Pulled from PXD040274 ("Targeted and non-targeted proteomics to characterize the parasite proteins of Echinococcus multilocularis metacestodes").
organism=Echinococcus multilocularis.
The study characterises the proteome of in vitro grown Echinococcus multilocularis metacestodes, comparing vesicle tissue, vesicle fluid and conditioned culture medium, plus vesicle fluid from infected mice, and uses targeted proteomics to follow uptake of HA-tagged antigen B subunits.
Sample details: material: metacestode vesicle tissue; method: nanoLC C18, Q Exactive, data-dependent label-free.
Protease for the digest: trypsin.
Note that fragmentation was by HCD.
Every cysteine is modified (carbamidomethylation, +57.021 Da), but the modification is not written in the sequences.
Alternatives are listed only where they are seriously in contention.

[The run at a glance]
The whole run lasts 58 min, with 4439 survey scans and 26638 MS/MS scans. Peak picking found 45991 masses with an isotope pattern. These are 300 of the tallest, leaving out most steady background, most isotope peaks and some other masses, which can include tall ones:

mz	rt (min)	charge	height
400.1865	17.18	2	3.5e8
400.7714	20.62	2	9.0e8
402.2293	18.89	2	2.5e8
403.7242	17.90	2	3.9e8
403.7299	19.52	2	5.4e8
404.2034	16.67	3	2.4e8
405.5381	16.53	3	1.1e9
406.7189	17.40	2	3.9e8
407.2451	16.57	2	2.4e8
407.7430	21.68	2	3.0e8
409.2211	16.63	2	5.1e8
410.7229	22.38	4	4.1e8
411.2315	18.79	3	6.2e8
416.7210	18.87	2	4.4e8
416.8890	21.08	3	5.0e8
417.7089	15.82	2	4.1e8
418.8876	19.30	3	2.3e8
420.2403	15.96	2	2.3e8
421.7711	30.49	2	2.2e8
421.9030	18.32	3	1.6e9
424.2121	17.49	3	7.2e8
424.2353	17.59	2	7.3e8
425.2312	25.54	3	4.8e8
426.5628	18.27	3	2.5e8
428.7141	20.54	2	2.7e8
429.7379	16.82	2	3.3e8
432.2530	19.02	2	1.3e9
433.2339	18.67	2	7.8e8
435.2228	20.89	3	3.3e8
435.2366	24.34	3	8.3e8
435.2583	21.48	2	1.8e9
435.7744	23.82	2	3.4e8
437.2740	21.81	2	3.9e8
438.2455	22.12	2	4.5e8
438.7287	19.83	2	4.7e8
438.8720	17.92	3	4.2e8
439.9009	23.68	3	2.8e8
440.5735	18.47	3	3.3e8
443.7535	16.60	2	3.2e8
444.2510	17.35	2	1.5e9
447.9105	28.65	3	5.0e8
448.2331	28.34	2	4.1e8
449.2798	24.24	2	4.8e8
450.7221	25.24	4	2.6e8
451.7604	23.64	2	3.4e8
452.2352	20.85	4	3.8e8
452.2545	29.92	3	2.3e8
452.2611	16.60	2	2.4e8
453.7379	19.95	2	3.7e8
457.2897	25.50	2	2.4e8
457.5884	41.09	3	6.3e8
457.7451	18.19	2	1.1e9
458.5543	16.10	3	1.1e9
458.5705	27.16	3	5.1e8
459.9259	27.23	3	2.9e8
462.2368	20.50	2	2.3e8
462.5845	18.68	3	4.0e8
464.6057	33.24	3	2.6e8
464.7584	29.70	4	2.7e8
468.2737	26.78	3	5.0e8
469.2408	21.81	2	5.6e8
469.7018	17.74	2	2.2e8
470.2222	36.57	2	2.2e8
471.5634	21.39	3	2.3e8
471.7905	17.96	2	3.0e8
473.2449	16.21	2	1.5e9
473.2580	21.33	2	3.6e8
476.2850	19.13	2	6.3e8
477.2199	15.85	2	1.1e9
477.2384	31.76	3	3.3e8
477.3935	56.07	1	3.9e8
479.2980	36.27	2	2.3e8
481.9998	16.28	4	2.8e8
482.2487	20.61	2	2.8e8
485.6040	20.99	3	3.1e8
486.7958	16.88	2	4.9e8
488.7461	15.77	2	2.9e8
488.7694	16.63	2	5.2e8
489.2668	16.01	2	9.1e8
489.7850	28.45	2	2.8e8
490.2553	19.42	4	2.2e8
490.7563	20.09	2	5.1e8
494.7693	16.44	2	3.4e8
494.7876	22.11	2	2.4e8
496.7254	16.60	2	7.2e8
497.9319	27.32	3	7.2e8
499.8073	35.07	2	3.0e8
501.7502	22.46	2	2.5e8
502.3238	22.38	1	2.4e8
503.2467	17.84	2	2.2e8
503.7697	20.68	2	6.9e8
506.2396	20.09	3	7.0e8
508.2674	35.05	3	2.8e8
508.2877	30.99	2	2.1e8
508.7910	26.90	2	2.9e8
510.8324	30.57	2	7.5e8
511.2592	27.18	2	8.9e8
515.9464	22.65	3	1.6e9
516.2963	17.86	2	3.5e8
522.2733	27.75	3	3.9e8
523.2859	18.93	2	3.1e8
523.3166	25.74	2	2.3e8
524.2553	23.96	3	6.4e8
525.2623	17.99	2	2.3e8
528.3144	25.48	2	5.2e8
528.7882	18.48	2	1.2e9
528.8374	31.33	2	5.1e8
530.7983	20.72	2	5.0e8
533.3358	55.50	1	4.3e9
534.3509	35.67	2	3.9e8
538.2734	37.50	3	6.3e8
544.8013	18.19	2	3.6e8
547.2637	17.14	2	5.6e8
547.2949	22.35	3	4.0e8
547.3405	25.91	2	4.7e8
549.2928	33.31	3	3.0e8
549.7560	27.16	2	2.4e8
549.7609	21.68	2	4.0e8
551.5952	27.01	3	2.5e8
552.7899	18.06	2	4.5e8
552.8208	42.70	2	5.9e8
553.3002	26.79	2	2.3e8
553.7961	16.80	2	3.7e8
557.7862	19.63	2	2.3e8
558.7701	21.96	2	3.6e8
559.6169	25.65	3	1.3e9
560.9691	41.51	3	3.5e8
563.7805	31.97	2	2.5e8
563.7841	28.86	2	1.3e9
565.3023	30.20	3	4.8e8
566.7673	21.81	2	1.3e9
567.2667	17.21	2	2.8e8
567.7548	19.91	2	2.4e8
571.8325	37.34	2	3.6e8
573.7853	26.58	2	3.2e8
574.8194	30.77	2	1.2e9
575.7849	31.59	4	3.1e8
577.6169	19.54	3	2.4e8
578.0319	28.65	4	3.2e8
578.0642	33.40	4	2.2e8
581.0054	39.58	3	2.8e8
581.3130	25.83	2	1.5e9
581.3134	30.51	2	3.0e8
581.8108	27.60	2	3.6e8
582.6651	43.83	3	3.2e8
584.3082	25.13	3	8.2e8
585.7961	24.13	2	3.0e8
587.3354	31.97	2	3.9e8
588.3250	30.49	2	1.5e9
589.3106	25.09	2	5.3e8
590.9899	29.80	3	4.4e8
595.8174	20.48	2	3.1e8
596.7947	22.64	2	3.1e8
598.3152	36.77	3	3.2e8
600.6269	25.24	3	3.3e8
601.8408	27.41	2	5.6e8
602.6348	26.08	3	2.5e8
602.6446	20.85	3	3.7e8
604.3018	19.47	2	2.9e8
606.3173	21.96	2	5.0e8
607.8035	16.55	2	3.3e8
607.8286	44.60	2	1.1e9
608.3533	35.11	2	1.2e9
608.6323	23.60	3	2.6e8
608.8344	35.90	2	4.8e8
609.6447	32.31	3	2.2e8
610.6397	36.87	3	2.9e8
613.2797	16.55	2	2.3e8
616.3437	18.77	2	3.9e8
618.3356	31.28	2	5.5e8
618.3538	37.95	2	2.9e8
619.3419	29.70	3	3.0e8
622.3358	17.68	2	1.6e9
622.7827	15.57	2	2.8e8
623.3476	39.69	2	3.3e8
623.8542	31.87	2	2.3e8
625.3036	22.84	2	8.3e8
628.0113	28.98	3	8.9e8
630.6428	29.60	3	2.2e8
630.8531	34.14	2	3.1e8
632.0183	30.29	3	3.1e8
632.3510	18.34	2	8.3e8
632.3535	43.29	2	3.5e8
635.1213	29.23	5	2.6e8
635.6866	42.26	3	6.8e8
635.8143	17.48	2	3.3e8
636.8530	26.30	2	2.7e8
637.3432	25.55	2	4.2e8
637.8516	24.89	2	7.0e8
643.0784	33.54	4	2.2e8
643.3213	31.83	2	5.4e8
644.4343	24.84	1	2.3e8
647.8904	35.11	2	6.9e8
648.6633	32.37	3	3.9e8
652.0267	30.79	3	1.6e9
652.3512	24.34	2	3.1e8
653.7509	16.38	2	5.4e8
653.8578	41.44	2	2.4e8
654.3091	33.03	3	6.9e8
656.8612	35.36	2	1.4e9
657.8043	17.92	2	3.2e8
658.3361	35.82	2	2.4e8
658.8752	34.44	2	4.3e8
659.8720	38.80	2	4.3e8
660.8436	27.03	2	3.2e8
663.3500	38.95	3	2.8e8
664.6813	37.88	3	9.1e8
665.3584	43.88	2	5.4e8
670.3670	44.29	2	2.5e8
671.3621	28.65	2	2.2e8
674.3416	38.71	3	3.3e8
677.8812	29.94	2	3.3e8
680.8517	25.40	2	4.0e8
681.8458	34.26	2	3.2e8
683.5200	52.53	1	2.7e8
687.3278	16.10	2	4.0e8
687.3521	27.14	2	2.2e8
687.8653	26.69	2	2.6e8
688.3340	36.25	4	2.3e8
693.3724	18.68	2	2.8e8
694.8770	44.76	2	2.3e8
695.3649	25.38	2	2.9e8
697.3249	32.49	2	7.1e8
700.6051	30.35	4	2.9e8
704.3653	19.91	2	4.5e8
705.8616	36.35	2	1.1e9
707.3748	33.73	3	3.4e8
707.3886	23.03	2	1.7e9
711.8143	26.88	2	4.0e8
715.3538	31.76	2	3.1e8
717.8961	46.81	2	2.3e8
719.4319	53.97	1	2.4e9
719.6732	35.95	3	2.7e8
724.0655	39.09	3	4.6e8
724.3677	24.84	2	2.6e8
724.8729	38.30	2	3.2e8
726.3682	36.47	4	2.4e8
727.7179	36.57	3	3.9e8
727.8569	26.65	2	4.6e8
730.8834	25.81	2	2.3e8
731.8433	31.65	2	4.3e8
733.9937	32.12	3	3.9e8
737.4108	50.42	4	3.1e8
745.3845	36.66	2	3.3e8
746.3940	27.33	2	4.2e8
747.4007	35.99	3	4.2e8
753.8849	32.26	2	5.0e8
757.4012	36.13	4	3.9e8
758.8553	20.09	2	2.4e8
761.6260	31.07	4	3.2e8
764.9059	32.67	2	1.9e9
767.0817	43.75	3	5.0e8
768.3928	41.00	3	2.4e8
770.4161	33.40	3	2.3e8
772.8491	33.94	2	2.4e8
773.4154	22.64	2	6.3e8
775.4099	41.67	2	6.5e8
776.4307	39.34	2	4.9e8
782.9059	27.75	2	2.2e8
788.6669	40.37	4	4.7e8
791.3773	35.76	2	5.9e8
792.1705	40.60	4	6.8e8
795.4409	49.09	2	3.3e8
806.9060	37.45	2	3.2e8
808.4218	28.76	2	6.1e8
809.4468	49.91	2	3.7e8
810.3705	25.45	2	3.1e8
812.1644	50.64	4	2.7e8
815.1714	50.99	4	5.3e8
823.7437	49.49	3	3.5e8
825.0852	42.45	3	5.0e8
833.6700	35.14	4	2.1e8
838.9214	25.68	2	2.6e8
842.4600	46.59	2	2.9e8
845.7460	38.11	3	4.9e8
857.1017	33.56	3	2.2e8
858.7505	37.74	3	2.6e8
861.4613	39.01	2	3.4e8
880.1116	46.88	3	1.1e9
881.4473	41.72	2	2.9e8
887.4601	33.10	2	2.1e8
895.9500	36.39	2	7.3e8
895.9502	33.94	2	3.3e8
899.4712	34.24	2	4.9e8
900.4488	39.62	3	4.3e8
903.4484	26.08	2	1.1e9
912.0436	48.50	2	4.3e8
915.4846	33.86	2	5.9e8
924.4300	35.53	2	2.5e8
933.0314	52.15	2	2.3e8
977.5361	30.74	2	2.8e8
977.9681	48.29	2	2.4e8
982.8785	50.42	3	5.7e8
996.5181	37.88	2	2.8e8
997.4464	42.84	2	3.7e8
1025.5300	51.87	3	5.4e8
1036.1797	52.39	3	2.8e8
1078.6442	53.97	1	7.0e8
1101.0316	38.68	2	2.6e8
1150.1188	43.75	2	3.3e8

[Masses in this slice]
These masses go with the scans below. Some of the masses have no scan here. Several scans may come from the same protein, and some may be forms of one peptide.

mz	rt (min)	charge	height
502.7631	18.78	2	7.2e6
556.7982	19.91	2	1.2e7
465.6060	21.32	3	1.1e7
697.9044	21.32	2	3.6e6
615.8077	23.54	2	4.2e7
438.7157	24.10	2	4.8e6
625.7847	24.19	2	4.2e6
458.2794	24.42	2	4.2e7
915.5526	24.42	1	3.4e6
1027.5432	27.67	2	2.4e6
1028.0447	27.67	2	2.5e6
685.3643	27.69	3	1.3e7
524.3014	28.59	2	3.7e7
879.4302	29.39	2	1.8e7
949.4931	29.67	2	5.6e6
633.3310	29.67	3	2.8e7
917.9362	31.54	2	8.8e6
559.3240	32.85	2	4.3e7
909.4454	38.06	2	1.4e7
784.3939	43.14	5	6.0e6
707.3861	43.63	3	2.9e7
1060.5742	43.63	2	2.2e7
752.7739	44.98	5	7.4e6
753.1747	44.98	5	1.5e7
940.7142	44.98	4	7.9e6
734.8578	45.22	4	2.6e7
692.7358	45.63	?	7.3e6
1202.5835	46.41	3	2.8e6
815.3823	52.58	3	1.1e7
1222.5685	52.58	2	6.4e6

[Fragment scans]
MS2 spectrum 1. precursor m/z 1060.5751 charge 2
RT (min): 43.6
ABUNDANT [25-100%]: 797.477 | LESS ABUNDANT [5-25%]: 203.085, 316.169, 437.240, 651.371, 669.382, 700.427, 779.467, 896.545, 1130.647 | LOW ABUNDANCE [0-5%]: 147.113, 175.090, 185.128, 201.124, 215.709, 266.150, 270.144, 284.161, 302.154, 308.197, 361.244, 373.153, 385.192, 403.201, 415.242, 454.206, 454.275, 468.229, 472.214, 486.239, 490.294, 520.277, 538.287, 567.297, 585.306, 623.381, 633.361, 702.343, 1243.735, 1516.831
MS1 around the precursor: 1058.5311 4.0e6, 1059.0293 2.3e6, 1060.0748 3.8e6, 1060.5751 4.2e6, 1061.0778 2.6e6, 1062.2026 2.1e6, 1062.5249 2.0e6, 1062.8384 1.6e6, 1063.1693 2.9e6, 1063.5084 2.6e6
Sequence: MALSTVGTDIAYVPPLETLK as its M+1 isotope
Posterior probability: 99%
From: Cytochrome b c1 complex subunit 2 (EmuJ_000091700, A0A087VYA3)
Matched peaks:
| m/z | ion |
|---|---|
| 147.113 | y1 |
| 175.090 | a2 |
| 185.128 | AL internal |
| 201.124 | LS internal |
| 203.085 | b2 |
| 308.197 | PPL internal |
| 316.169 | b3 |
| 361.244 | y3 |
| 385.192 | b4-H2O |
| 403.201 | b4 |
| 437.240 | PPLE internal |
| 486.239 | b5-H2O |
| 538.287 | PPLET internal |
| 585.306 | b6-H2O |
| 651.371 | PPLETL internal |
| 700.427 | y6 |
| 779.467 | y7-H2O |
| 797.477 | y7 |
| 896.545 | y8 |
| 1130.647 | y10 |
| 1243.735 | y11 |
| 1516.831 | y14 |

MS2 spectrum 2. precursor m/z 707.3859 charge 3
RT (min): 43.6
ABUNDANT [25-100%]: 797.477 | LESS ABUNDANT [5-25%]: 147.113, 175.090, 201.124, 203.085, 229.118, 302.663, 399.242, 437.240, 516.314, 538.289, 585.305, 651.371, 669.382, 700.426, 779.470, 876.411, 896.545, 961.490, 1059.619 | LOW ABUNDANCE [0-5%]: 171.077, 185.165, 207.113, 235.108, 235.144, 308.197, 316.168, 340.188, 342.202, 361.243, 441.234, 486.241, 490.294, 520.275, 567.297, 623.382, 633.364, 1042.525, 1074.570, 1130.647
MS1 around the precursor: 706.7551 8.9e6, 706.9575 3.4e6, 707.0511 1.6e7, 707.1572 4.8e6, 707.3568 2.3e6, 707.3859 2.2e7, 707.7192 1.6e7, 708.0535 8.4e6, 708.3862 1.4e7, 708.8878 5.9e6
Sequence: MALSTVGTDIAYVPPLETLK as its M+1 isotope
Posterior probability: 99%
From: Cytochrome b c1 complex subunit 2 (EmuJ_000091700, A0A087VYA3)
Matched peaks:
| m/z | ion |
|---|---|
| 147.113 | y1 |
| 175.090 | a2 |
| 201.124 | LS internal |
| 203.085 | b2 |
| 207.113 | AY-CO internal |
| 229.118 | DI internal |
| 235.108 | AY internal |
| 308.197 | PPL internal |
| 316.168 | b3 |
| 340.188 | PLE internal |
| 342.202 | y6-NH3++ |
| 361.243 | y3 |
| 399.242 | y7++ |
| 437.240 | PPLE internal |
| 441.234 | PLET internal |
| 486.241 | b5-H2O |
| 490.294 | y4 |
| 538.289 | PPLET internal |
| 585.305 | b6-H2O |
| 651.371 | PPLETL internal |
| 700.426 | y6 |
| 779.470 | y7-H2O |
| 797.477 | y7 |
| 876.411 | b9 |
| 896.545 | y8 |
| 1042.525 | b11-H2O |
| 1059.619 | y9 |
| 1130.647 | y10 |

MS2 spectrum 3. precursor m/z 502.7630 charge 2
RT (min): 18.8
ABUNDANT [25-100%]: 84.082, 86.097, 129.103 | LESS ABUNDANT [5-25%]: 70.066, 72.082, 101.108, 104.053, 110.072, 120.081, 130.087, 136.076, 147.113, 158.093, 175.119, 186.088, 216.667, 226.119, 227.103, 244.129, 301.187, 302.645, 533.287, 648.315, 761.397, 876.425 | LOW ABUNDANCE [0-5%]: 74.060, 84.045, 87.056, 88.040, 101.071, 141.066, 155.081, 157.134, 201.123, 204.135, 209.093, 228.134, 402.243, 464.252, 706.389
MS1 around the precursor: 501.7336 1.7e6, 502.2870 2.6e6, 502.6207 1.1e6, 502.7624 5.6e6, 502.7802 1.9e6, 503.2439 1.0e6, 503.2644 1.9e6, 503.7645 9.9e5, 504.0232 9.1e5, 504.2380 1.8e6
Sequence: KDIDMLNR
Posterior probability: 99%
From: Cytochrome b c1 complex subunit 2 (EmuJ_000091700, A0A087VYA3)
Matched peaks:
| m/z | ion |
|---|---|
| 84.082 | K-NH3 immonium |
| 86.097 | L/I immonium |
| 87.056 | N immonium |
| 88.040 | D immonium |
| 101.108 | a1 |
| 104.053 | M immonium |
| 158.093 | y1-NH3 |
| 175.119 | y1 |
| 226.119 | b2-H2O |
| 227.103 | b2-NH3 |
| 244.129 | b2 |
| 402.243 | y3 |
| 533.287 | y4 |
| 648.315 | y5 |
| 761.397 | y6 |
| 876.425 | y7 |

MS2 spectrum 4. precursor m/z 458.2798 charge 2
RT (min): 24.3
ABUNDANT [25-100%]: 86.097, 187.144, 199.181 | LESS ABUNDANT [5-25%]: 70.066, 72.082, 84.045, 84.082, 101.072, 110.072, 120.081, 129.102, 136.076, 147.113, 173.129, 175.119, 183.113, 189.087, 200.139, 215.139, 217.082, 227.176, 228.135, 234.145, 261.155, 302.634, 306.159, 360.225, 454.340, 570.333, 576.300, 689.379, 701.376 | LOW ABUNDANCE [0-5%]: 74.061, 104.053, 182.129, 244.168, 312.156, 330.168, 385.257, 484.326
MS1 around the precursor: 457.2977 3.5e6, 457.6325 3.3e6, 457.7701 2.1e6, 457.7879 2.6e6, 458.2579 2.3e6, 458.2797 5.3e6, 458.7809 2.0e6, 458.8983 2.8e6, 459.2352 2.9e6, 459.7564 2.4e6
Sequence: LLLSEVNK
Posterior probability: 99%
From: Cytochrome b c1 complex subunit 2 (EmuJ_000091700, A0A087VYA3)
Matched peaks:
| m/z | ion |
|---|---|
| 72.082 | V immonium |
| 84.045 | E-H2O immonium |
| 84.082 | K-NH3 immonium |
| 86.097 | L/I immonium |
| 129.102 | y1-H2O |
| 147.113 | y1 |
| 189.087 | SE-CO internal |
| 199.181 | a2 |
| 217.082 | SE internal |
| 227.176 | b2 |
| 261.155 | y2 |
| 312.156 | LSE-H2O internal |
| 330.168 | LSE internal |
| 360.225 | y3 |
| 576.300 | y5 |
| 689.379 | y6 |

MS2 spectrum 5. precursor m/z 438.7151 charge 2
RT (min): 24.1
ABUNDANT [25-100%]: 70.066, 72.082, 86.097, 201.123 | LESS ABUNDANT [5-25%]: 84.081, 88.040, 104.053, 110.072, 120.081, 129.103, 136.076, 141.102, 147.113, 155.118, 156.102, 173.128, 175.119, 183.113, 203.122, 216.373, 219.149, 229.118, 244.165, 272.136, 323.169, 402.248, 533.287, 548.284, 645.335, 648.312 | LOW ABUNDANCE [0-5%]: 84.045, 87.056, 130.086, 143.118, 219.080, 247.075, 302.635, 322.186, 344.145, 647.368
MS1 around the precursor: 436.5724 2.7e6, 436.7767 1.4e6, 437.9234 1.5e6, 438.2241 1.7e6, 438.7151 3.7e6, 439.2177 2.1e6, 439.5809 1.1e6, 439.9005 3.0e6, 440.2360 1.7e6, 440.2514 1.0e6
Compared with scan 3, the neutral mass is about 128.10 Da lighter. Shared peaks include that scan's y1, y3, y4 and y5.
Sequence: DIDMLNR
Posterior probability: 99%
From: Cytochrome b c1 complex subunit 2 (EmuJ_000091700, A0A087VYA3)
Matched peaks:
| m/z | ion |
|---|---|
| 86.097 | L/I immonium |
| 87.056 | N immonium |
| 88.040 | a1 |
| 104.053 | M immonium |
| 175.119 | y1 |
| 201.123 | a2 |
| 219.080 | DM-CO internal |
| 229.118 | b2 |
| 247.075 | DM internal |
| 272.136 | y2-NH3 |
| 344.145 | b3 |
| 402.248 | y3 |
| 533.287 | y4 |
| 648.312 | y5 |

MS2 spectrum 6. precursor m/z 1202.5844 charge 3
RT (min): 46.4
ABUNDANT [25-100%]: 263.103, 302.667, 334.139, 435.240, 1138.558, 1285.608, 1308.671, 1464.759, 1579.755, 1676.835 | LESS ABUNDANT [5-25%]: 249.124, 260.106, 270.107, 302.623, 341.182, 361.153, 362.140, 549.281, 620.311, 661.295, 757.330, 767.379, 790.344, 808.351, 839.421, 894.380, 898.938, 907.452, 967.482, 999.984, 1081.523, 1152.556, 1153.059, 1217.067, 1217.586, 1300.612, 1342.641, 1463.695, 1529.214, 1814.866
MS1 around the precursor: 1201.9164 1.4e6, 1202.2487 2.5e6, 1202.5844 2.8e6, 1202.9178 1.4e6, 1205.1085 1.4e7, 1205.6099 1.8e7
Sequence: FDALTMELLHEAAYGQHPDGVGLGNSLFANPYR as its M+2 isotope
Posterior probability: 99%
From: Cytochrome b c1 complex subunit 2 (EmuJ_000091700, A0A087VYA3)
Matched peaks:
| m/z | ion |
|---|---|
| 263.103 | b2 |
| 270.107 | PDG internal |
| 334.139 | b3 |
| 435.240 | y3 |
| 549.281 | y4 |
| 620.311 | y5 |
| 661.295 | b6-H2O |
| 767.379 | y6 |
| 790.344 | b7-H2O |
| 808.351 | b7 |
| 898.938 | y17-NH3++ |
| 907.452 | y17++ |
| 967.482 | y8 |
| 999.984 | y19++ |
| 1081.523 | y9 |
| 1138.558 | y10 |
| 1152.556 | y22++ |
| 1153.059 | y22++ iso1 |
| 1217.067 | y23++ |
| 1285.608 | y24++ |
| 1300.612 | b11 |
| 1308.671 | y12 |
| 1464.759 | y14 |
| 1579.755 | y15 |
| 1676.835 | y16 |

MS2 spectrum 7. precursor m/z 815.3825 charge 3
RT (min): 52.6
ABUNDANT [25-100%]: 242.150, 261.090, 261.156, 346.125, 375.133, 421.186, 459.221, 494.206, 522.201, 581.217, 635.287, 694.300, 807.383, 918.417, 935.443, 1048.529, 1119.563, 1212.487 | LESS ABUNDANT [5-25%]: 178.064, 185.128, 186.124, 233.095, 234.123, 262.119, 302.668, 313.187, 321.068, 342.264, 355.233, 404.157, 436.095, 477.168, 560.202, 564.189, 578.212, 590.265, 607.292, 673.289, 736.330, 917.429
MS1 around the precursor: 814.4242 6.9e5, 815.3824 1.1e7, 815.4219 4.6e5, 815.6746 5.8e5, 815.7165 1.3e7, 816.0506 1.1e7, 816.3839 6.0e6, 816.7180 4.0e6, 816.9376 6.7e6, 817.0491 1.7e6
Sequence: MENFITMTEDIAIQLLCCNK
Posterior probability: 99%
From: Cytochrome b c1 complex subunit 2 (EmuJ_000091700, A0A087VYA3)
Matched peaks:
| m/z | ion |
|---|---|
| 185.128 | IA internal |
| 233.095 | a2 |
| 234.123 | NF-CO internal |
| 242.150 | IQ internal |
| 261.090 | b2 |
| 261.156 | y2 |
| 262.119 | NF internal |
| 313.187 | AIQ internal |
| 321.068 | CC internal |
| 346.125 | TED internal |
| 355.233 | IQL internal |
| 375.133 | b3 |
| 404.157 | y3-NH3 |
| 421.186 | y3 |
| 494.206 | a4 |
| 522.201 | b4 |
| 564.189 | y4-NH3 |
| 581.217 | y4 |
| 607.292 | a5 |
| 635.287 | b5 |
| 694.300 | y5 |
| 736.330 | b6 |
| 807.383 | y6 |
| 918.417 | y7-NH3 |
| 935.443 | y7 |
| 1048.529 | y8 |
| 1119.563 | y9 |
| 1212.487 | b10 |

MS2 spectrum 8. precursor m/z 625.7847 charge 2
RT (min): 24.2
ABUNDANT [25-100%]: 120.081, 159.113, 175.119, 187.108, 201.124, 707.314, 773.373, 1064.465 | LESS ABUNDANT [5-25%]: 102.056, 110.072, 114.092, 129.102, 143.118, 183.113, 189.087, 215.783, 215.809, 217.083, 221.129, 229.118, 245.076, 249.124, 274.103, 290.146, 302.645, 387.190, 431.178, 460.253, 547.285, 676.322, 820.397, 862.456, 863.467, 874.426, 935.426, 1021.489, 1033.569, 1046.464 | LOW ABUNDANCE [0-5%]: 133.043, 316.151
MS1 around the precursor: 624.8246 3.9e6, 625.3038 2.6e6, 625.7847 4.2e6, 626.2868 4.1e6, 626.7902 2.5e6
Sequence: SVEDICSAVDR
Posterior probability: 90%
From: Cytochrome b c1 complex subunit 2 (EmuJ_000091700, A0A087VYA3)
Matched peaks:
| m/z | ion |
|---|---|
| 102.056 | E immonium |
| 133.043 | C(cam) immonium |
| 159.113 | a2 |
| 175.119 | y1 |
| 187.108 | b2 |
| 217.083 | ED-CO internal |
| 245.076 | ED internal |
| 290.146 | y2 |
| 316.151 | b3 |
| 431.178 | b4 |
| 460.253 | y4 |
| 547.285 | y5 |
| 707.314 | y6 |
| 820.397 | y7 |
| 935.426 | y8 |
| 1046.464 | y9-H2O |
| 1064.465 | y9 |
Looks chimeric with: EVFTPCVQNR, charge 2, m/z 625.30; its peaks: b2 229.118, y5 676.322, y6 773.373, y7 874.426, y8 1021.489

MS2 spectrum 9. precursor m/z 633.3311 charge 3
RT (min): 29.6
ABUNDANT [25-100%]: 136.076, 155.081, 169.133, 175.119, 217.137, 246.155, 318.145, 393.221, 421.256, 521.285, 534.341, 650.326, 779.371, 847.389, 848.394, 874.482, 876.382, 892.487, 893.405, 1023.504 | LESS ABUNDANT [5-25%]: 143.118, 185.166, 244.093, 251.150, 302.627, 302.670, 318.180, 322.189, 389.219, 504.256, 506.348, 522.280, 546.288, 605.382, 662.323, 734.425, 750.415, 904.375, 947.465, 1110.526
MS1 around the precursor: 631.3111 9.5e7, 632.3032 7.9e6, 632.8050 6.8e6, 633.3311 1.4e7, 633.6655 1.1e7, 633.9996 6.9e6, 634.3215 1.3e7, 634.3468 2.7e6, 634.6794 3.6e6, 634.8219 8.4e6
Sequence: VLAHLAETGINEEQFAR
Posterior probability: 99%
From: Cytochrome b c1 complex subunit 2 (EmuJ_000091700, A0A087VYA3)
Matched peaks:
| m/z | ion |
|---|---|
| 175.119 | y1 |
| 185.166 | a2 |
| 244.093 | NE internal |
| 246.155 | y2 |
| 251.150 | HL internal |
| 322.189 | LAH internal |
| 393.221 | y3 |
| 421.256 | b4 |
| 504.256 | y4-NH3 |
| 506.348 | a5 |
| 521.285 | y4 |
| 534.341 | b5 |
| 605.382 | b6 |
| 650.326 | y5 |
| 734.425 | b7 |
| 779.371 | y6 |
| 874.482 | b9-H2O |
| 876.382 | y7-NH3 |
| 892.487 | b9 |
| 893.405 | y7 |
Looks chimeric with: GPYVWDVEGNK, charge 2, m/z 632.30; its peaks: b2 155.081, b3 318.145, y3 318.180, y5 546.288, y7 847.389

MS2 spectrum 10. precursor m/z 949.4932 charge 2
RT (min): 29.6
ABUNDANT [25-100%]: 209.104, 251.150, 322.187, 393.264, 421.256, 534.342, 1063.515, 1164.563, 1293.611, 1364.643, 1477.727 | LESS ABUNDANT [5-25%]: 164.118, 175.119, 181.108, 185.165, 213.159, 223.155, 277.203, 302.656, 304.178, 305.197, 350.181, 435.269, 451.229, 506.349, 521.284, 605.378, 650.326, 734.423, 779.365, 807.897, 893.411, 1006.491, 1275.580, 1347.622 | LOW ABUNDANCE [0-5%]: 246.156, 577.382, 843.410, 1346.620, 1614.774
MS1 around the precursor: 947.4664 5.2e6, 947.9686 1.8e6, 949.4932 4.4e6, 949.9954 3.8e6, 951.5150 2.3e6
Same neutral mass as scan 9, in a different charge state and at about the same time. The peaks in common include scan 9's b6, b7, y1, y2, y4, y5, y6 and y7.
Sequence: VLAHLAETGINEEQFAR
Posterior probability: 99%
From: Cytochrome b c1 complex subunit 2 (EmuJ_000091700, A0A087VYA3)
Matched peaks:
| m/z | ion |
|---|---|
| 175.119 | y1 |
| 181.108 | AH-CO internal |
| 185.165 | a2 |
| 209.104 | AH internal |
| 213.159 | b2 |
| 223.155 | HL-CO internal |
| 246.156 | y2 |
| 251.150 | HL internal |
| 322.187 | LAH internal |
| 393.264 | a4 |
| 421.256 | b4 |
| 435.269 | LAHL internal |
| 451.229 | HLAE internal |
| 521.284 | y4 |
| 534.342 | b5 |
| 577.382 | a6 |
| 605.378 | b6 |
| 650.326 | y5 |
| 734.423 | b7 |
| 779.365 | y6 |
| 807.897 | y14++ |
| 843.410 | y15++ |
| 893.411 | y7 |
| 1006.491 | y8 |
| 1063.515 | y9 |
| 1164.563 | y10 |
| 1293.611 | y11 |
| 1346.620 | y12-H2O |
| 1347.622 | y12-NH3 |
| 1364.643 | y12 |
| 1477.727 | y13 |
| 1614.774 | y14 |

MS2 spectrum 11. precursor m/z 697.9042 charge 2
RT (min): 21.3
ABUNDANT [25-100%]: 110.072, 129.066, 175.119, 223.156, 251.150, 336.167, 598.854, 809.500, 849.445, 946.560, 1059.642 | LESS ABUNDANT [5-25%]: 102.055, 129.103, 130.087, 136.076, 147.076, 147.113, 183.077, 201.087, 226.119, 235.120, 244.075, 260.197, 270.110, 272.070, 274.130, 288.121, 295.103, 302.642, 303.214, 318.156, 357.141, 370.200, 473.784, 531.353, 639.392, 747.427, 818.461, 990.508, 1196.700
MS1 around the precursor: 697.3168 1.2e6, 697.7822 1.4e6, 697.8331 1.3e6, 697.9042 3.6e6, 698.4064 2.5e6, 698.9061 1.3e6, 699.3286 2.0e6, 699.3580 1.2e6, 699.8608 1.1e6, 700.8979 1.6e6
Sequence: TPHIHGITHLIR
Posterior probability: 99%
From: Cytochrome b c1 complex subunit 2 (EmuJ_000091700, A0A087VYA3)
Matched peaks:
| m/z | ion |
|---|---|
| 110.072 | H immonium |
| 175.119 | y1 |
| 223.156 | HI-CO internal |
| 235.120 | PH internal |
| 251.150 | HI internal |
| 318.156 | b3-H2O |
| 336.167 | b3 |
| 473.784 | y8++ |
| 598.854 | y10++ |
| 639.392 | y5 |
| 809.500 | y7 |
| 946.560 | y8 |
| 1059.642 | y9 |
| 1196.700 | y10 |

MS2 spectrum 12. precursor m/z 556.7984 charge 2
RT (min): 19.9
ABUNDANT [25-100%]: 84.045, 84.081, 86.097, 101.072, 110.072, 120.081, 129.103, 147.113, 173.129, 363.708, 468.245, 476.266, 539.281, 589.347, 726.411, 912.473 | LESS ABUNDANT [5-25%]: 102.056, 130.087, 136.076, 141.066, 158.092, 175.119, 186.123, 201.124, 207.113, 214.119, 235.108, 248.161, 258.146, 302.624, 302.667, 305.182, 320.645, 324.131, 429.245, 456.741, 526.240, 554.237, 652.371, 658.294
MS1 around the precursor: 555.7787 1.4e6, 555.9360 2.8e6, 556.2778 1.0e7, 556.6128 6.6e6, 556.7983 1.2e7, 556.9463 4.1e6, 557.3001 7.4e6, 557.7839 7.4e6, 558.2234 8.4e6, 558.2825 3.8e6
Sequence: TVGEHLMVAR
Posterior probability: 99%
From: Cytochrome b c1 complex subunit 2 (EmuJ_000091700, A0A087VYA3)
Matched peaks:
| m/z | ion |
|---|---|
| 84.045 | E-H2O immonium |
| 86.097 | L/I immonium |
| 102.056 | E immonium |
| 110.072 | H immonium |
| 158.092 | y1-NH3 |
| 173.129 | a2 |
| 175.119 | y1 |
| 201.124 | b2 |
| 258.146 | b3 |
| 324.131 | GEH internal |
| 363.708 | y6++ |
| 456.741 | y8++ |
| 476.266 | y4 |
| 589.347 | y5 |
| 726.411 | y6 |
| 912.473 | y8 |
Looks chimeric with: QGTFHSQQTLAYGTK, charge 3, m/z 556.28; its peaks: y1 147.113, y2 248.161, y3 305.182, y4 468.245, y5 539.281, y6 652.371, b6 658.294

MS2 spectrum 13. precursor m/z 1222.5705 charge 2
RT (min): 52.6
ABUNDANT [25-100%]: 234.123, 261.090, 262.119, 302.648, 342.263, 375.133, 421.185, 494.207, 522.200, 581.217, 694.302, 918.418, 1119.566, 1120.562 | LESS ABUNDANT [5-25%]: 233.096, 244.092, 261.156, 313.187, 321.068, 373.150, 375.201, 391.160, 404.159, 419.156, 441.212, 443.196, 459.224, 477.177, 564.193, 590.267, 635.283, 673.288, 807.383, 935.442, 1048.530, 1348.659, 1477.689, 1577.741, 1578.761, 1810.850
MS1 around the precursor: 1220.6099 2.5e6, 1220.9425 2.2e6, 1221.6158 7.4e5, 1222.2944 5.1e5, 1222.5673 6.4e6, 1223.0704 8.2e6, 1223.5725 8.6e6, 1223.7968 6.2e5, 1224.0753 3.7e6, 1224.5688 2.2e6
The same neutral mass as scan 7, at another charge and at about the same time. Recurring here: that scan's y2, y3, y4, y5, y6, y7, y8 and y9.
Sequence: MENFITMTEDIAIQLLCCNK
Posterior probability: 99%
From: Cytochrome b c1 complex subunit 2 (EmuJ_000091700, A0A087VYA3)
Matched peaks:
| m/z | ion |
|---|---|
| 233.096 | a2 |
| 234.123 | NF-CO internal |
| 244.092 | EN internal |
| 261.090 | b2 |
| 261.156 | y2 |
| 262.119 | NF internal |
| 313.187 | AIQ internal |
| 321.068 | CC internal |
| 373.150 | ENF-H2O internal |
| 375.133 | b3 |
| 375.201 | NFI internal |
| 391.160 | ENF internal |
| 404.159 | y3-NH3 |
| 421.185 | y3 |
| 494.207 | a4 |
| 522.200 | b4 |
| 564.193 | y4-NH3 |
| 581.217 | y4 |
| 635.283 | b5 |
| 694.302 | y5 |
| 807.383 | y6 |
| 918.418 | y7-NH3 |
| 935.442 | y7 |
| 1048.530 | y8 |
| 1119.566 | y9 |
| 1120.562 | y9 iso1 |
| 1577.741 | y13 |

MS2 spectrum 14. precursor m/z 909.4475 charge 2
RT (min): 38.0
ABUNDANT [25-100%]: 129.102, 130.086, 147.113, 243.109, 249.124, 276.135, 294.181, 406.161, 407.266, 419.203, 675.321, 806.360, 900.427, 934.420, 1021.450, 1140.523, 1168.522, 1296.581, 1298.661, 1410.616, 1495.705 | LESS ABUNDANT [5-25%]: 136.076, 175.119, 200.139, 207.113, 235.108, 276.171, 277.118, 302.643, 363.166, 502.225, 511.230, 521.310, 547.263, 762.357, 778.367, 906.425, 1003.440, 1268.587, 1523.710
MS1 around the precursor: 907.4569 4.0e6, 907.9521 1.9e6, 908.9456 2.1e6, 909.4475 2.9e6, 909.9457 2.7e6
Sequence: RFDQQMQSFQNLFK as its M+1 isotope
Posterior probability: 90%
From: UTP--glucose-1-phosphate uridylyltransferase (EmuJ_000843500, A0A068Y7S5)
Matched peaks:
| m/z | ion |
|---|---|
| 129.102 | y1-H2O |
| 130.086 | y1-NH3 |
| 147.113 | y1 |
| 207.113 | SF-CO internal |
| 235.108 | SF internal |
| 243.109 | QN internal |
| 276.135 | FQ internal |
| 276.171 | y2-H2O |
| 294.181 | y2 |
| 363.166 | QSF internal |
| 407.266 | y3 |
| 419.203 | b3 |
| 502.225 | b8-H2O++ |
| 511.230 | b8++ |
| 521.310 | y4 |
| 547.263 | b4 |
| 675.321 | b5 |
| 762.357 | b12++ |
| 778.367 | a6 |
| 806.360 | b6 |
| 900.427 | precursor-NH3++ |
| 906.425 | a7 |
| 934.420 | b7 |
| 1003.440 | b8-H2O |
| 1021.450 | b8 |
| 1140.523 | a9 |
| 1168.522 | b9 |
| 1268.587 | a10 |
| 1296.581 | b10 |
| 1410.616 | b11 |
| 1495.705 | y12-H2O |
| 1523.710 | b12 |

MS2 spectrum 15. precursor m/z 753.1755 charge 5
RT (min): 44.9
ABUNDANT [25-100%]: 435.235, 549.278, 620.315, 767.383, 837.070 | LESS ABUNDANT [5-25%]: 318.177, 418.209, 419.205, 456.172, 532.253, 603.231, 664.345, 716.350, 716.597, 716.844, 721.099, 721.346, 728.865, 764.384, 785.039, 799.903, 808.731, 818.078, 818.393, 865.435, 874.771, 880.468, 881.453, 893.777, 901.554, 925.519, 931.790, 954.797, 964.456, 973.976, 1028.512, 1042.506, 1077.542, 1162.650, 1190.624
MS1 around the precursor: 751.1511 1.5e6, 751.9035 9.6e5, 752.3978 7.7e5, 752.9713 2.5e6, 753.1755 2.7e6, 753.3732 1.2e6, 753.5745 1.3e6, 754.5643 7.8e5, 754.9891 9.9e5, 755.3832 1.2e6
Sequence: RFDALTMELLHEAAYGQHPDGVGLGNSLFANPYR as its M+2 isotope
Posterior probability: 98%
From: Cytochrome b c1 complex subunit 2 (EmuJ_000091700, A0A087VYA3)
Matched peaks:
| m/z | ion |
|---|---|
| 418.209 | b7++ |
| 419.205 | b3 |
| 435.235 | y3 |
| 532.253 | y4-NH3 |
| 549.278 | y4 |
| 620.315 | y5 |
| 664.345 | b11++ |
| 721.346 | y20+++ |
| 728.865 | b12++ |
| 764.384 | b13++ |
| 767.383 | y6 |
| 785.039 | b21+++ |
| 799.903 | b14++ |
| 818.393 | b7-NH3 |
| 837.070 | b23+++ |
| 874.771 | b24+++ |
| 880.468 | y7 |
| 893.777 | b25+++ |
| 931.790 | b26+++ |
| 964.456 | b8 |
| 973.976 | b17++ |
| 1042.506 | b18++ |
| 1077.542 | b9 |
| 1190.624 | b10 |

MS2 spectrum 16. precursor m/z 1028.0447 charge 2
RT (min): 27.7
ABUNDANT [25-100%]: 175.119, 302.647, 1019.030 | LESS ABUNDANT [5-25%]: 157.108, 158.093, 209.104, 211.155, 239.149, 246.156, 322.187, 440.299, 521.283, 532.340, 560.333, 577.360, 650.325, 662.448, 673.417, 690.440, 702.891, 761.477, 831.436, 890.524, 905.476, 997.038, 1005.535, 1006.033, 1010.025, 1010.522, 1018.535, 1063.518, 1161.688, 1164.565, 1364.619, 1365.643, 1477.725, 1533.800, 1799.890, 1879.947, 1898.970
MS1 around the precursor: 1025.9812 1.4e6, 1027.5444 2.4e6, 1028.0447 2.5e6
Sequence: RVLAHLAETGINEEQFAR as its M+1 isotope
Posterior probability: 99%
From: Cytochrome b c1 complex subunit 2 (EmuJ_000091700, A0A087VYA3)
Matched peaks:
| m/z | ion |
|---|---|
| 157.108 | y1-H2O |
| 158.093 | y1-NH3 |
| 175.119 | y1 |
| 209.104 | AH internal |
| 239.149 | b2-NH3 |
| 246.156 | y2 |
| 322.187 | LAH internal |
| 440.299 | b4 |
| 521.283 | y4 |
| 560.333 | b5-NH3 |
| 577.360 | b5 |
| 650.325 | y5 |
| 662.448 | a6 |
| 673.417 | b6-NH3 |
| 690.440 | b6 |
| 702.891 | b13++ |
| 761.477 | b7 |
| 831.436 | b15++ |
| 890.524 | b8 |
| 1018.535 | precursor-H2O++ |
| 1019.030 | precursor-NH3++ |
| 1063.518 | y9 |
| 1161.688 | b11 |
| 1164.565 | y10 |
| 1477.725 | y13 |
| 1533.800 | b14 |
| 1879.947 | b17 |

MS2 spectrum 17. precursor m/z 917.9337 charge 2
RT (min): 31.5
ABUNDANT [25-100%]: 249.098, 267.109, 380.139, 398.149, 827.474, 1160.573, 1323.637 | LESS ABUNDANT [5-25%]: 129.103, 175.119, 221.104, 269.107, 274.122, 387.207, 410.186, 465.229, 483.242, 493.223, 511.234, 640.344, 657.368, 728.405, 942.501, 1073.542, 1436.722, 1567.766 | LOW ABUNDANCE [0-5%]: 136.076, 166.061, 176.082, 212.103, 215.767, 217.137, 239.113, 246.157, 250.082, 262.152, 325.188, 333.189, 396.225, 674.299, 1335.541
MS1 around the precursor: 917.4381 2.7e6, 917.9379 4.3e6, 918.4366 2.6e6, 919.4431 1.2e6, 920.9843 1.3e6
Sequence: EHMIYSMDVAPNLASR as its M+1 isotope
Posterior probability: 99%
From: Cytochrome b c1 complex subunit 2 (EmuJ_000091700, A0A087VYA3)
Matched peaks:
| m/z | ion |
|---|---|
| 136.076 | Y immonium |
| 175.119 | y1 |
| 212.103 | PN internal |
| 239.113 | a2 |
| 249.098 | b2-H2O |
| 262.152 | y2 |
| 267.109 | b2 |
| 269.107 | HM internal |
| 325.188 | PNL internal |
| 333.189 | y3 |
| 380.139 | b3-H2O |
| 396.225 | APNL internal |
| 398.149 | b3 |
| 483.242 | a4 |
| 493.223 | b4-H2O |
| 511.234 | b4 |
| 640.344 | y6-NH3 |
| 657.368 | y6 |
| 674.299 | b5 |
| 728.405 | y7 |
| 827.474 | y8 |
| 942.501 | y9 |
| 1073.542 | y10 |
| 1160.573 | y11 |
| 1323.637 | y12 |
| 1436.722 | y13 |
| 1567.766 | y14 |

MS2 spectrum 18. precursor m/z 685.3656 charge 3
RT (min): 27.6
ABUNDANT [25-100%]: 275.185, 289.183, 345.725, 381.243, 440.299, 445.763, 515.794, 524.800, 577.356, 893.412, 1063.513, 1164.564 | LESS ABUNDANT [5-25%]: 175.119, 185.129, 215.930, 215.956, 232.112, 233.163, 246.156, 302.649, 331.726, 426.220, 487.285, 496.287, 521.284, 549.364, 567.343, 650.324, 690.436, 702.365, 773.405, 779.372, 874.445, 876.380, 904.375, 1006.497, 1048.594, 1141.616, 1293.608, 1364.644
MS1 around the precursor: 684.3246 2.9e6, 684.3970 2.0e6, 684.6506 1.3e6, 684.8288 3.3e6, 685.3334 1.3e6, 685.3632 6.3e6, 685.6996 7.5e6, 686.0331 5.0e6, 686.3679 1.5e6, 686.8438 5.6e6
Against scan 10, this peptide measures about 156.10 Da heavier. The peaks in common include that scan's y5, y6, y7, y8, y9, y10, y11 and y12. Moved by the same mass: that scan's b4 to 577.356 (b5 here), b5 to 690.436 (b6 here).
Sequence: RVLAHLAETGINEEQFAR
Posterior probability: 99%
From: Cytochrome b c1 complex subunit 2 (EmuJ_000091700, A0A087VYA3)
Matched peaks:
| m/z | ion |
|---|---|
| 175.119 | y1 |
| 185.129 | LA internal |
| 246.156 | y2 |
| 289.183 | b5++ |
| 345.725 | b6++ |
| 381.243 | b7++ |
| 440.299 | b4 |
| 445.763 | b8++ |
| 487.285 | b9-H2O++ |
| 496.287 | b9++ |
| 515.794 | b10-H2O++ |
| 521.284 | y4 |
| 524.800 | b10++ |
| 549.364 | a5 |
| 577.356 | b5 |
| 650.324 | y5 |
| 690.436 | b6 |
| 779.372 | y6 |
| 876.380 | y7-NH3 |
| 893.412 | y7 |
| 1006.497 | y8 |
| 1048.594 | b10 |
| 1063.513 | y9 |
| 1164.564 | y10 |
| 1293.608 | y11 |
| 1364.644 | y12 |

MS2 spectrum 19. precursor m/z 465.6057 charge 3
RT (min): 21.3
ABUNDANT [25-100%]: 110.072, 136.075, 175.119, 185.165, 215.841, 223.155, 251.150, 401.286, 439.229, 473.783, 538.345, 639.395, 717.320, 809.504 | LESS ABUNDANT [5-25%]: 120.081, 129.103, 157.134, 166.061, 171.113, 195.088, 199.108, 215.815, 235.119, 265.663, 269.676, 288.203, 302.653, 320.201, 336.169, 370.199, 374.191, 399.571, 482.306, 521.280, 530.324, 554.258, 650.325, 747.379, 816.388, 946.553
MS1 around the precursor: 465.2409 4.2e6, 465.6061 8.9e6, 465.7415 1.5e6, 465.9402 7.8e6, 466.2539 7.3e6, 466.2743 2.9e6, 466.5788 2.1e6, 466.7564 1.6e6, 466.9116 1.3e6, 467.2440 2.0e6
Same neutral mass as scan 11, at another charge and at about the same time. Recurring here: scan 11's b3, y1, y5, y7, y8 and y8++.
Sequence: TPHIHGITHLIR
Posterior probability: 99%
From: Cytochrome b c1 complex subunit 2 (EmuJ_000091700, A0A087VYA3)
Matched peaks:
| m/z | ion |
|---|---|
| 110.072 | H immonium |
| 171.113 | a2 |
| 175.119 | y1 |
| 195.088 | HG internal |
| 199.108 | b2 |
| 223.155 | HI-CO internal |
| 235.119 | PH internal |
| 251.150 | HI internal |
| 269.676 | y4++ |
| 288.203 | y2 |
| 320.201 | y5++ |
| 336.169 | b3 |
| 399.571 | y10+++ |
| 401.286 | y3 |
| 473.783 | y8++ |
| 530.324 | y9++ |
| 538.345 | y4 |
| 639.395 | y5 |
| 809.504 | y7 |
| 946.553 | y8 |

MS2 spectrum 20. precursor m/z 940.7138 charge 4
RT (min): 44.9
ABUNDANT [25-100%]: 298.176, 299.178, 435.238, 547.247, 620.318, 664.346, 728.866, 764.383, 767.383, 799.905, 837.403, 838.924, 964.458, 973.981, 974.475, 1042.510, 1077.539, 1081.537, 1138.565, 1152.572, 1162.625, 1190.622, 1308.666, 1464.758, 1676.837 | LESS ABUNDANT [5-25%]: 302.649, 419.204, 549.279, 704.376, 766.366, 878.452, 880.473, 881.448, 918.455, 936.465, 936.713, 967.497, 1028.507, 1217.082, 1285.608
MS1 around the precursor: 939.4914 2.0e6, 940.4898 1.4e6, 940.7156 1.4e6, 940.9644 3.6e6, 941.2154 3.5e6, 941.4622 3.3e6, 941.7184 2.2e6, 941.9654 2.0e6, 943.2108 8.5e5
Sequence: RFDALTMELLHEAAYGQHPDGVGLGNSLFANPYR
Posterior probability: 99%
From: Cytochrome b c1 complex subunit 2 (EmuJ_000091700, A0A087VYA3)
Matched peaks:
| m/z | ion |
|---|---|
| 419.204 | b3 |
| 435.238 | y3 |
| 549.279 | y4 |
| 620.318 | y5 |
| 664.346 | b11++ |
| 704.376 | b6 |
| 728.866 | b12++ |
| 764.383 | b13++ |
| 767.383 | y6 |
| 799.905 | b14++ |
| 838.924 | y16++ |
| 880.473 | y7 |
| 881.448 | b15++ |
| 936.465 | precursor-NH3++++ |
| 936.713 | precursor-NH3++++ iso1 |
| 964.458 | b8 |
| 967.497 | y8 |
| 973.981 | b17++ |
| 974.475 | b17++ iso1 |
| 1042.510 | b18++ |
| 1077.539 | b9 |
| 1081.537 | y9 |
| 1138.565 | y10 |
| 1152.572 | y22++ |
| 1162.625 | a10 |
| 1190.622 | b10 |
| 1217.082 | y23++ |
| 1285.608 | y24++ |
| 1308.666 | y12 |
| 1464.758 | y14 |
| 1676.837 | y16 |

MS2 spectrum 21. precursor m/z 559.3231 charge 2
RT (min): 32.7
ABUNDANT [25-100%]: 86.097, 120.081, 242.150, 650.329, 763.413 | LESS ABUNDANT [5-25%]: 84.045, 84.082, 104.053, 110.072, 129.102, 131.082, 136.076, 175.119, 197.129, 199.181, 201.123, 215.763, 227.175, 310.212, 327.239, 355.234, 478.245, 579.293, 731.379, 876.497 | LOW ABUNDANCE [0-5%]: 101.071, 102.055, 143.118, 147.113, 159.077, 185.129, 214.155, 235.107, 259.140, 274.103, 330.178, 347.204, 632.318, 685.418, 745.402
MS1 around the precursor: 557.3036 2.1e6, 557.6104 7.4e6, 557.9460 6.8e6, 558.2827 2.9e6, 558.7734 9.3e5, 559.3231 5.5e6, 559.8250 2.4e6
Sequence: AGLILATMATR
Posterior probability: 99%
From: Cytochrome b c1 complex subunit 2 (EmuJ_000091700, A0A087VYA3)
Matched peaks:
| m/z | ion |
|---|---|
| 86.097 | L/I immonium |
| 101.071 | a2 |
| 104.053 | M immonium |
| 175.119 | y1 |
| 185.129 | LA internal |
| 199.181 | LI-CO internal |
| 214.155 | a3 |
| 227.175 | LI internal |
| 242.150 | b3 |
| 259.140 | y2-NH3 |
| 327.239 | a4 |
| 330.178 | y3-NH3 |
| 347.204 | y3 |
| 355.234 | b4 |
| 478.245 | y4 |
| 579.293 | y5 |
| 632.318 | y6-H2O |
| 650.329 | y6 |
| 745.402 | y7-H2O |
| 763.413 | y7 |
| 876.497 | y8 |

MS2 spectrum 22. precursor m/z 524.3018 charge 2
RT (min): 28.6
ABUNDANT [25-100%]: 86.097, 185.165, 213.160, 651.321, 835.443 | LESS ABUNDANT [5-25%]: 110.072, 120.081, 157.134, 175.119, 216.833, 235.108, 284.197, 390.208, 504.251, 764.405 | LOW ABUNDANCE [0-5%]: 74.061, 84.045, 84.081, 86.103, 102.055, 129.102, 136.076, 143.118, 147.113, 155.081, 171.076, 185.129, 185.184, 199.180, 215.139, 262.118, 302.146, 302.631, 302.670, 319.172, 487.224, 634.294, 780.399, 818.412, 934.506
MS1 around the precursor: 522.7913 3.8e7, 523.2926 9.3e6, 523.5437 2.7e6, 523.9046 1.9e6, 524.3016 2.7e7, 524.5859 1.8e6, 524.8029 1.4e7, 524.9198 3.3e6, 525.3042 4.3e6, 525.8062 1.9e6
Sequence: IVAIFNAGSR
Posterior probability: 99%
From: Cytochrome b c1 complex subunit 2 (EmuJ_000091700, A0A087VYA3)
Matched peaks:
| m/z | ion |
|---|---|
| 86.097 | L/I immonium |
| 120.081 | F immonium |
| 157.134 | AI-CO internal |
| 175.119 | y1 |
| 185.129 | AI internal |
| 185.165 | a2 |
| 213.160 | b2 |
| 262.118 | FN internal |
| 284.197 | b3 |
| 302.146 | y3-NH3 |
| 319.172 | y3 |
| 390.208 | y4 |
| 487.224 | y5-NH3 |
| 504.251 | y5 |
| 634.294 | y6-NH3 |
| 651.321 | y6 |
| 764.405 | y7 |
| 818.412 | y8-NH3 |
| 835.443 | y8 |
| 934.506 | y9 |

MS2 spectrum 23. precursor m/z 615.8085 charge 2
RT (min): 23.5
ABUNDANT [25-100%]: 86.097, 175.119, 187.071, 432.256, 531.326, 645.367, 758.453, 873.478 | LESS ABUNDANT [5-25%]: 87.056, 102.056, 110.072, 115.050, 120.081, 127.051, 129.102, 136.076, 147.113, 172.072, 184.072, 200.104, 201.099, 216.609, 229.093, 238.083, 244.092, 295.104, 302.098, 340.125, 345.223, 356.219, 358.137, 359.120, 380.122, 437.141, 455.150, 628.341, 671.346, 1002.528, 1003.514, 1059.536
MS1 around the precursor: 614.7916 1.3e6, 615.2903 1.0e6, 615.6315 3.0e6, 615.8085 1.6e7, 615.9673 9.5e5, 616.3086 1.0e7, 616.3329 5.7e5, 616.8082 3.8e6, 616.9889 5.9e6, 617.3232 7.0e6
Sequence: GGGGEDLNVSGIR
Posterior probability: 99%
From: Cytochrome b c1 complex subunit 2 (EmuJ_000091700, A0A087VYA3)
Matched peaks:
| m/z | ion |
|---|---|
| 86.097 | L/I immonium |
| 87.056 | a2 |
| 102.056 | E immonium |
| 115.050 | b2 |
| 172.072 | b3 |
| 175.119 | y1 |
| 187.071 | GE internal |
| 201.099 | a4 |
| 229.093 | b4 |
| 244.092 | GGE internal |
| 302.098 | GED internal |
| 340.125 | b5-H2O |
| 345.223 | y3 |
| 358.137 | b5 |
| 359.120 | GGED internal |
| 432.256 | y4 |
| 455.150 | b6-H2O |
| 531.326 | y5 |
| 628.341 | y6-NH3 |
| 645.367 | y6 |
| 758.453 | y7 |
| 873.478 | y8 |
| 1002.528 | y9 |
| 1059.536 | y10 |

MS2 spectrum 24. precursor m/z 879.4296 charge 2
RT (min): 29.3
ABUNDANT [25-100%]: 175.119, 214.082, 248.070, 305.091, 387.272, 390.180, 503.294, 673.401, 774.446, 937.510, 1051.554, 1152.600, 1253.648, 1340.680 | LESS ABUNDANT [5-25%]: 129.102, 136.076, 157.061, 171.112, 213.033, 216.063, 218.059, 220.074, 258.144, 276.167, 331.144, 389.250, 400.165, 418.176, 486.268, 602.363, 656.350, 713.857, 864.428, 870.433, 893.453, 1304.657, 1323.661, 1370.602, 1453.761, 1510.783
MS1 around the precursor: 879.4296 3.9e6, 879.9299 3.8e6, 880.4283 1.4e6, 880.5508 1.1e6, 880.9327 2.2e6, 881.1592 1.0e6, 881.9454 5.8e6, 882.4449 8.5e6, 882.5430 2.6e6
Sequence: SCGLSTTNYTAVNLTR
Posterior probability: 99%
From: Cytochrome b c1 complex subunit 2 (EmuJ_000091700, A0A087VYA3)
Matched peaks:
| m/z | ion |
|---|---|
| 136.076 | Y immonium |
| 171.112 | GL internal |
| 175.119 | y1 |
| 218.059 | CG internal |
| 220.074 | a2 |
| 248.070 | b2 |
| 258.144 | GLS internal |
| 276.167 | y2 |
| 305.091 | b3 |
| 331.144 | CGL internal |
| 389.250 | y3 |
| 390.180 | a4 |
| 400.165 | b4-H2O |
| 418.176 | b4 |
| 486.268 | y4-NH3 |
| 503.294 | y4 |
| 602.363 | y5 |
| 673.401 | y6 |
| 774.446 | y7 |
| 937.510 | y8 |
| 1051.554 | y9 |
| 1152.600 | y10 |
| 1253.648 | y11 |
| 1323.661 | y12-NH3 |
| 1340.680 | y12 |
| 1453.761 | y13 |
| 1510.783 | y14 |

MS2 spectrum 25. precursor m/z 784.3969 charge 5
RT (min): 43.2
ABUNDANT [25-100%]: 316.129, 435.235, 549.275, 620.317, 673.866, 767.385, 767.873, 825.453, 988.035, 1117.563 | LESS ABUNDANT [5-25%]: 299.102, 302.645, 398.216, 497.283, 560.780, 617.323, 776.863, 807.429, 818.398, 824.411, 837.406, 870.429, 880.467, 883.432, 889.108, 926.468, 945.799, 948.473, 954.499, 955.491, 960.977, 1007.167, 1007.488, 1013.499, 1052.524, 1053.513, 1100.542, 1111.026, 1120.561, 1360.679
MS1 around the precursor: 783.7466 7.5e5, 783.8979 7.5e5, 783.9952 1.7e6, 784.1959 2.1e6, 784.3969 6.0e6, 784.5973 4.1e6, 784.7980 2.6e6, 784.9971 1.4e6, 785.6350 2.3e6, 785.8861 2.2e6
Sequence: RRFDALTMELLHEAAYGQHPDGVGLGNSLFANPYR as its M+2 isotope
Posterior probability: 85%
From: Cytochrome b c1 complex subunit 2 (EmuJ_000091700, A0A087VYA3)
Matched peaks:
| m/z | ion |
|---|---|
| 435.235 | y3 |
| 549.275 | y4 |
| 560.780 | b9++ |
| 617.323 | b10++ |
| 620.317 | y5 |
| 673.866 | b11++ |
| 767.385 | y6 |
| 880.467 | y7 |
| 889.108 | b24+++ |
| 945.799 | b26+++ |
| 1120.561 | b9 |

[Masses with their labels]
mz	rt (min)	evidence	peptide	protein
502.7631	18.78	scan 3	KDIDMLNR	Cytochrome b c1 complex subunit 2 (A0A087VYA3)
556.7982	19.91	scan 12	TVGEHLMVAR	Cytochrome b c1 complex subunit 2 (A0A087VYA3)
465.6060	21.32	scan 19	TPHIHGITHLIR	Cytochrome b c1 complex subunit 2 (A0A087VYA3)
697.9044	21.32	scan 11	TPHIHGITHLIR	Cytochrome b c1 complex subunit 2 (A0A087VYA3)
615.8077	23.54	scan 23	GGGGEDLNVSGIR	Cytochrome b c1 complex subunit 2 (A0A087VYA3)
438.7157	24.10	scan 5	DIDMLNR	Cytochrome b c1 complex subunit 2 (A0A087VYA3)
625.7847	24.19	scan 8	SVEDICSAVDR	Cytochrome b c1 complex subunit 2 (A0A087VYA3)
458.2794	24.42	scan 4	LLLSEVNK	Cytochrome b c1 complex subunit 2 (A0A087VYA3)
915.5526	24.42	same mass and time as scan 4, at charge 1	LLLSEVNK	Cytochrome b c1 complex subunit 2 (A0A087VYA3)
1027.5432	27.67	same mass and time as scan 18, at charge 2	RVLAHLAETGINEEQFAR	Cytochrome b c1 complex subunit 2 (A0A087VYA3)
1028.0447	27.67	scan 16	RVLAHLAETGINEEQFAR as its M+1 isotope	Cytochrome b c1 complex subunit 2 (A0A087VYA3)
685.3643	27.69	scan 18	RVLAHLAETGINEEQFAR	Cytochrome b c1 complex subunit 2 (A0A087VYA3)
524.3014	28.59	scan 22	IVAIFNAGSR	Cytochrome b c1 complex subunit 2 (A0A087VYA3)
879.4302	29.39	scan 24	SCGLSTTNYTAVNLTR	Cytochrome b c1 complex subunit 2 (A0A087VYA3)
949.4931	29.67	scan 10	VLAHLAETGINEEQFAR	Cytochrome b c1 complex subunit 2 (A0A087VYA3)
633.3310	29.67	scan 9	VLAHLAETGINEEQFAR	Cytochrome b c1 complex subunit 2 (A0A087VYA3)
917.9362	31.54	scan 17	EHMIYSMDVAPNLASR as its M+1 isotope	Cytochrome b c1 complex subunit 2 (A0A087VYA3)
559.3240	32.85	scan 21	AGLILATMATR	Cytochrome b c1 complex subunit 2 (A0A087VYA3)
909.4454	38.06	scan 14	RFDQQMQSFQNLFK as its M+1 isotope	UTP--glucose-1-phosphate uridylyltransferase (A0A068Y7S5)
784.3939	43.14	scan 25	RRFDALTMELLHEAAYGQHPDGVGLGNSLFANPYR as its M+2 isotope	Cytochrome b c1 complex subunit 2 (A0A087VYA3)
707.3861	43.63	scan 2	MALSTVGTDIAYVPPLETLK as its M+1 isotope	Cytochrome b c1 complex subunit 2 (A0A087VYA3)
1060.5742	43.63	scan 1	MALSTVGTDIAYVPPLETLK as its M+1 isotope	Cytochrome b c1 complex subunit 2 (A0A087VYA3)
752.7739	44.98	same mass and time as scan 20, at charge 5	RFDALTMELLHEAAYGQHPDGVGLGNSLFANPYR	Cytochrome b c1 complex subunit 2 (A0A087VYA3)
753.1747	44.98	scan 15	RFDALTMELLHEAAYGQHPDGVGLGNSLFANPYR as its M+2 isotope	Cytochrome b c1 complex subunit 2 (A0A087VYA3)
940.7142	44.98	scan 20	RFDALTMELLHEAAYGQHPDGVGLGNSLFANPYR	Cytochrome b c1 complex subunit 2 (A0A087VYA3)
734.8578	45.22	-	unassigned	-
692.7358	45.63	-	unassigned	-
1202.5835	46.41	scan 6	FDALTMELLHEAAYGQHPDGVGLGNSLFANPYR as its M+2 isotope	Cytochrome b c1 complex subunit 2 (A0A087VYA3)
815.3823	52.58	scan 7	MENFITMTEDIAIQLLCCNK	Cytochrome b c1 complex subunit 2 (A0A087VYA3)
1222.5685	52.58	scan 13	MENFITMTEDIAIQLLCCNK	Cytochrome b c1 complex subunit 2 (A0A087VYA3)

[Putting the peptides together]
- Scans 1, 2, 3, 4, 5, 6, 7, 8, 9, 10, 11, 12, 13, 15, 16, 17, 18, 19, 20, 21, 22, 23, 24 and 25: 18 peptides of Cytochrome b c1 complex subunit 2 (EmuJ_000091700, A0A087VYA3). These scans cover residues 60-69, 73-84, 86-101, 117-143, 161-203, 359-386, 399-450 and 461-480 of its 482 residues.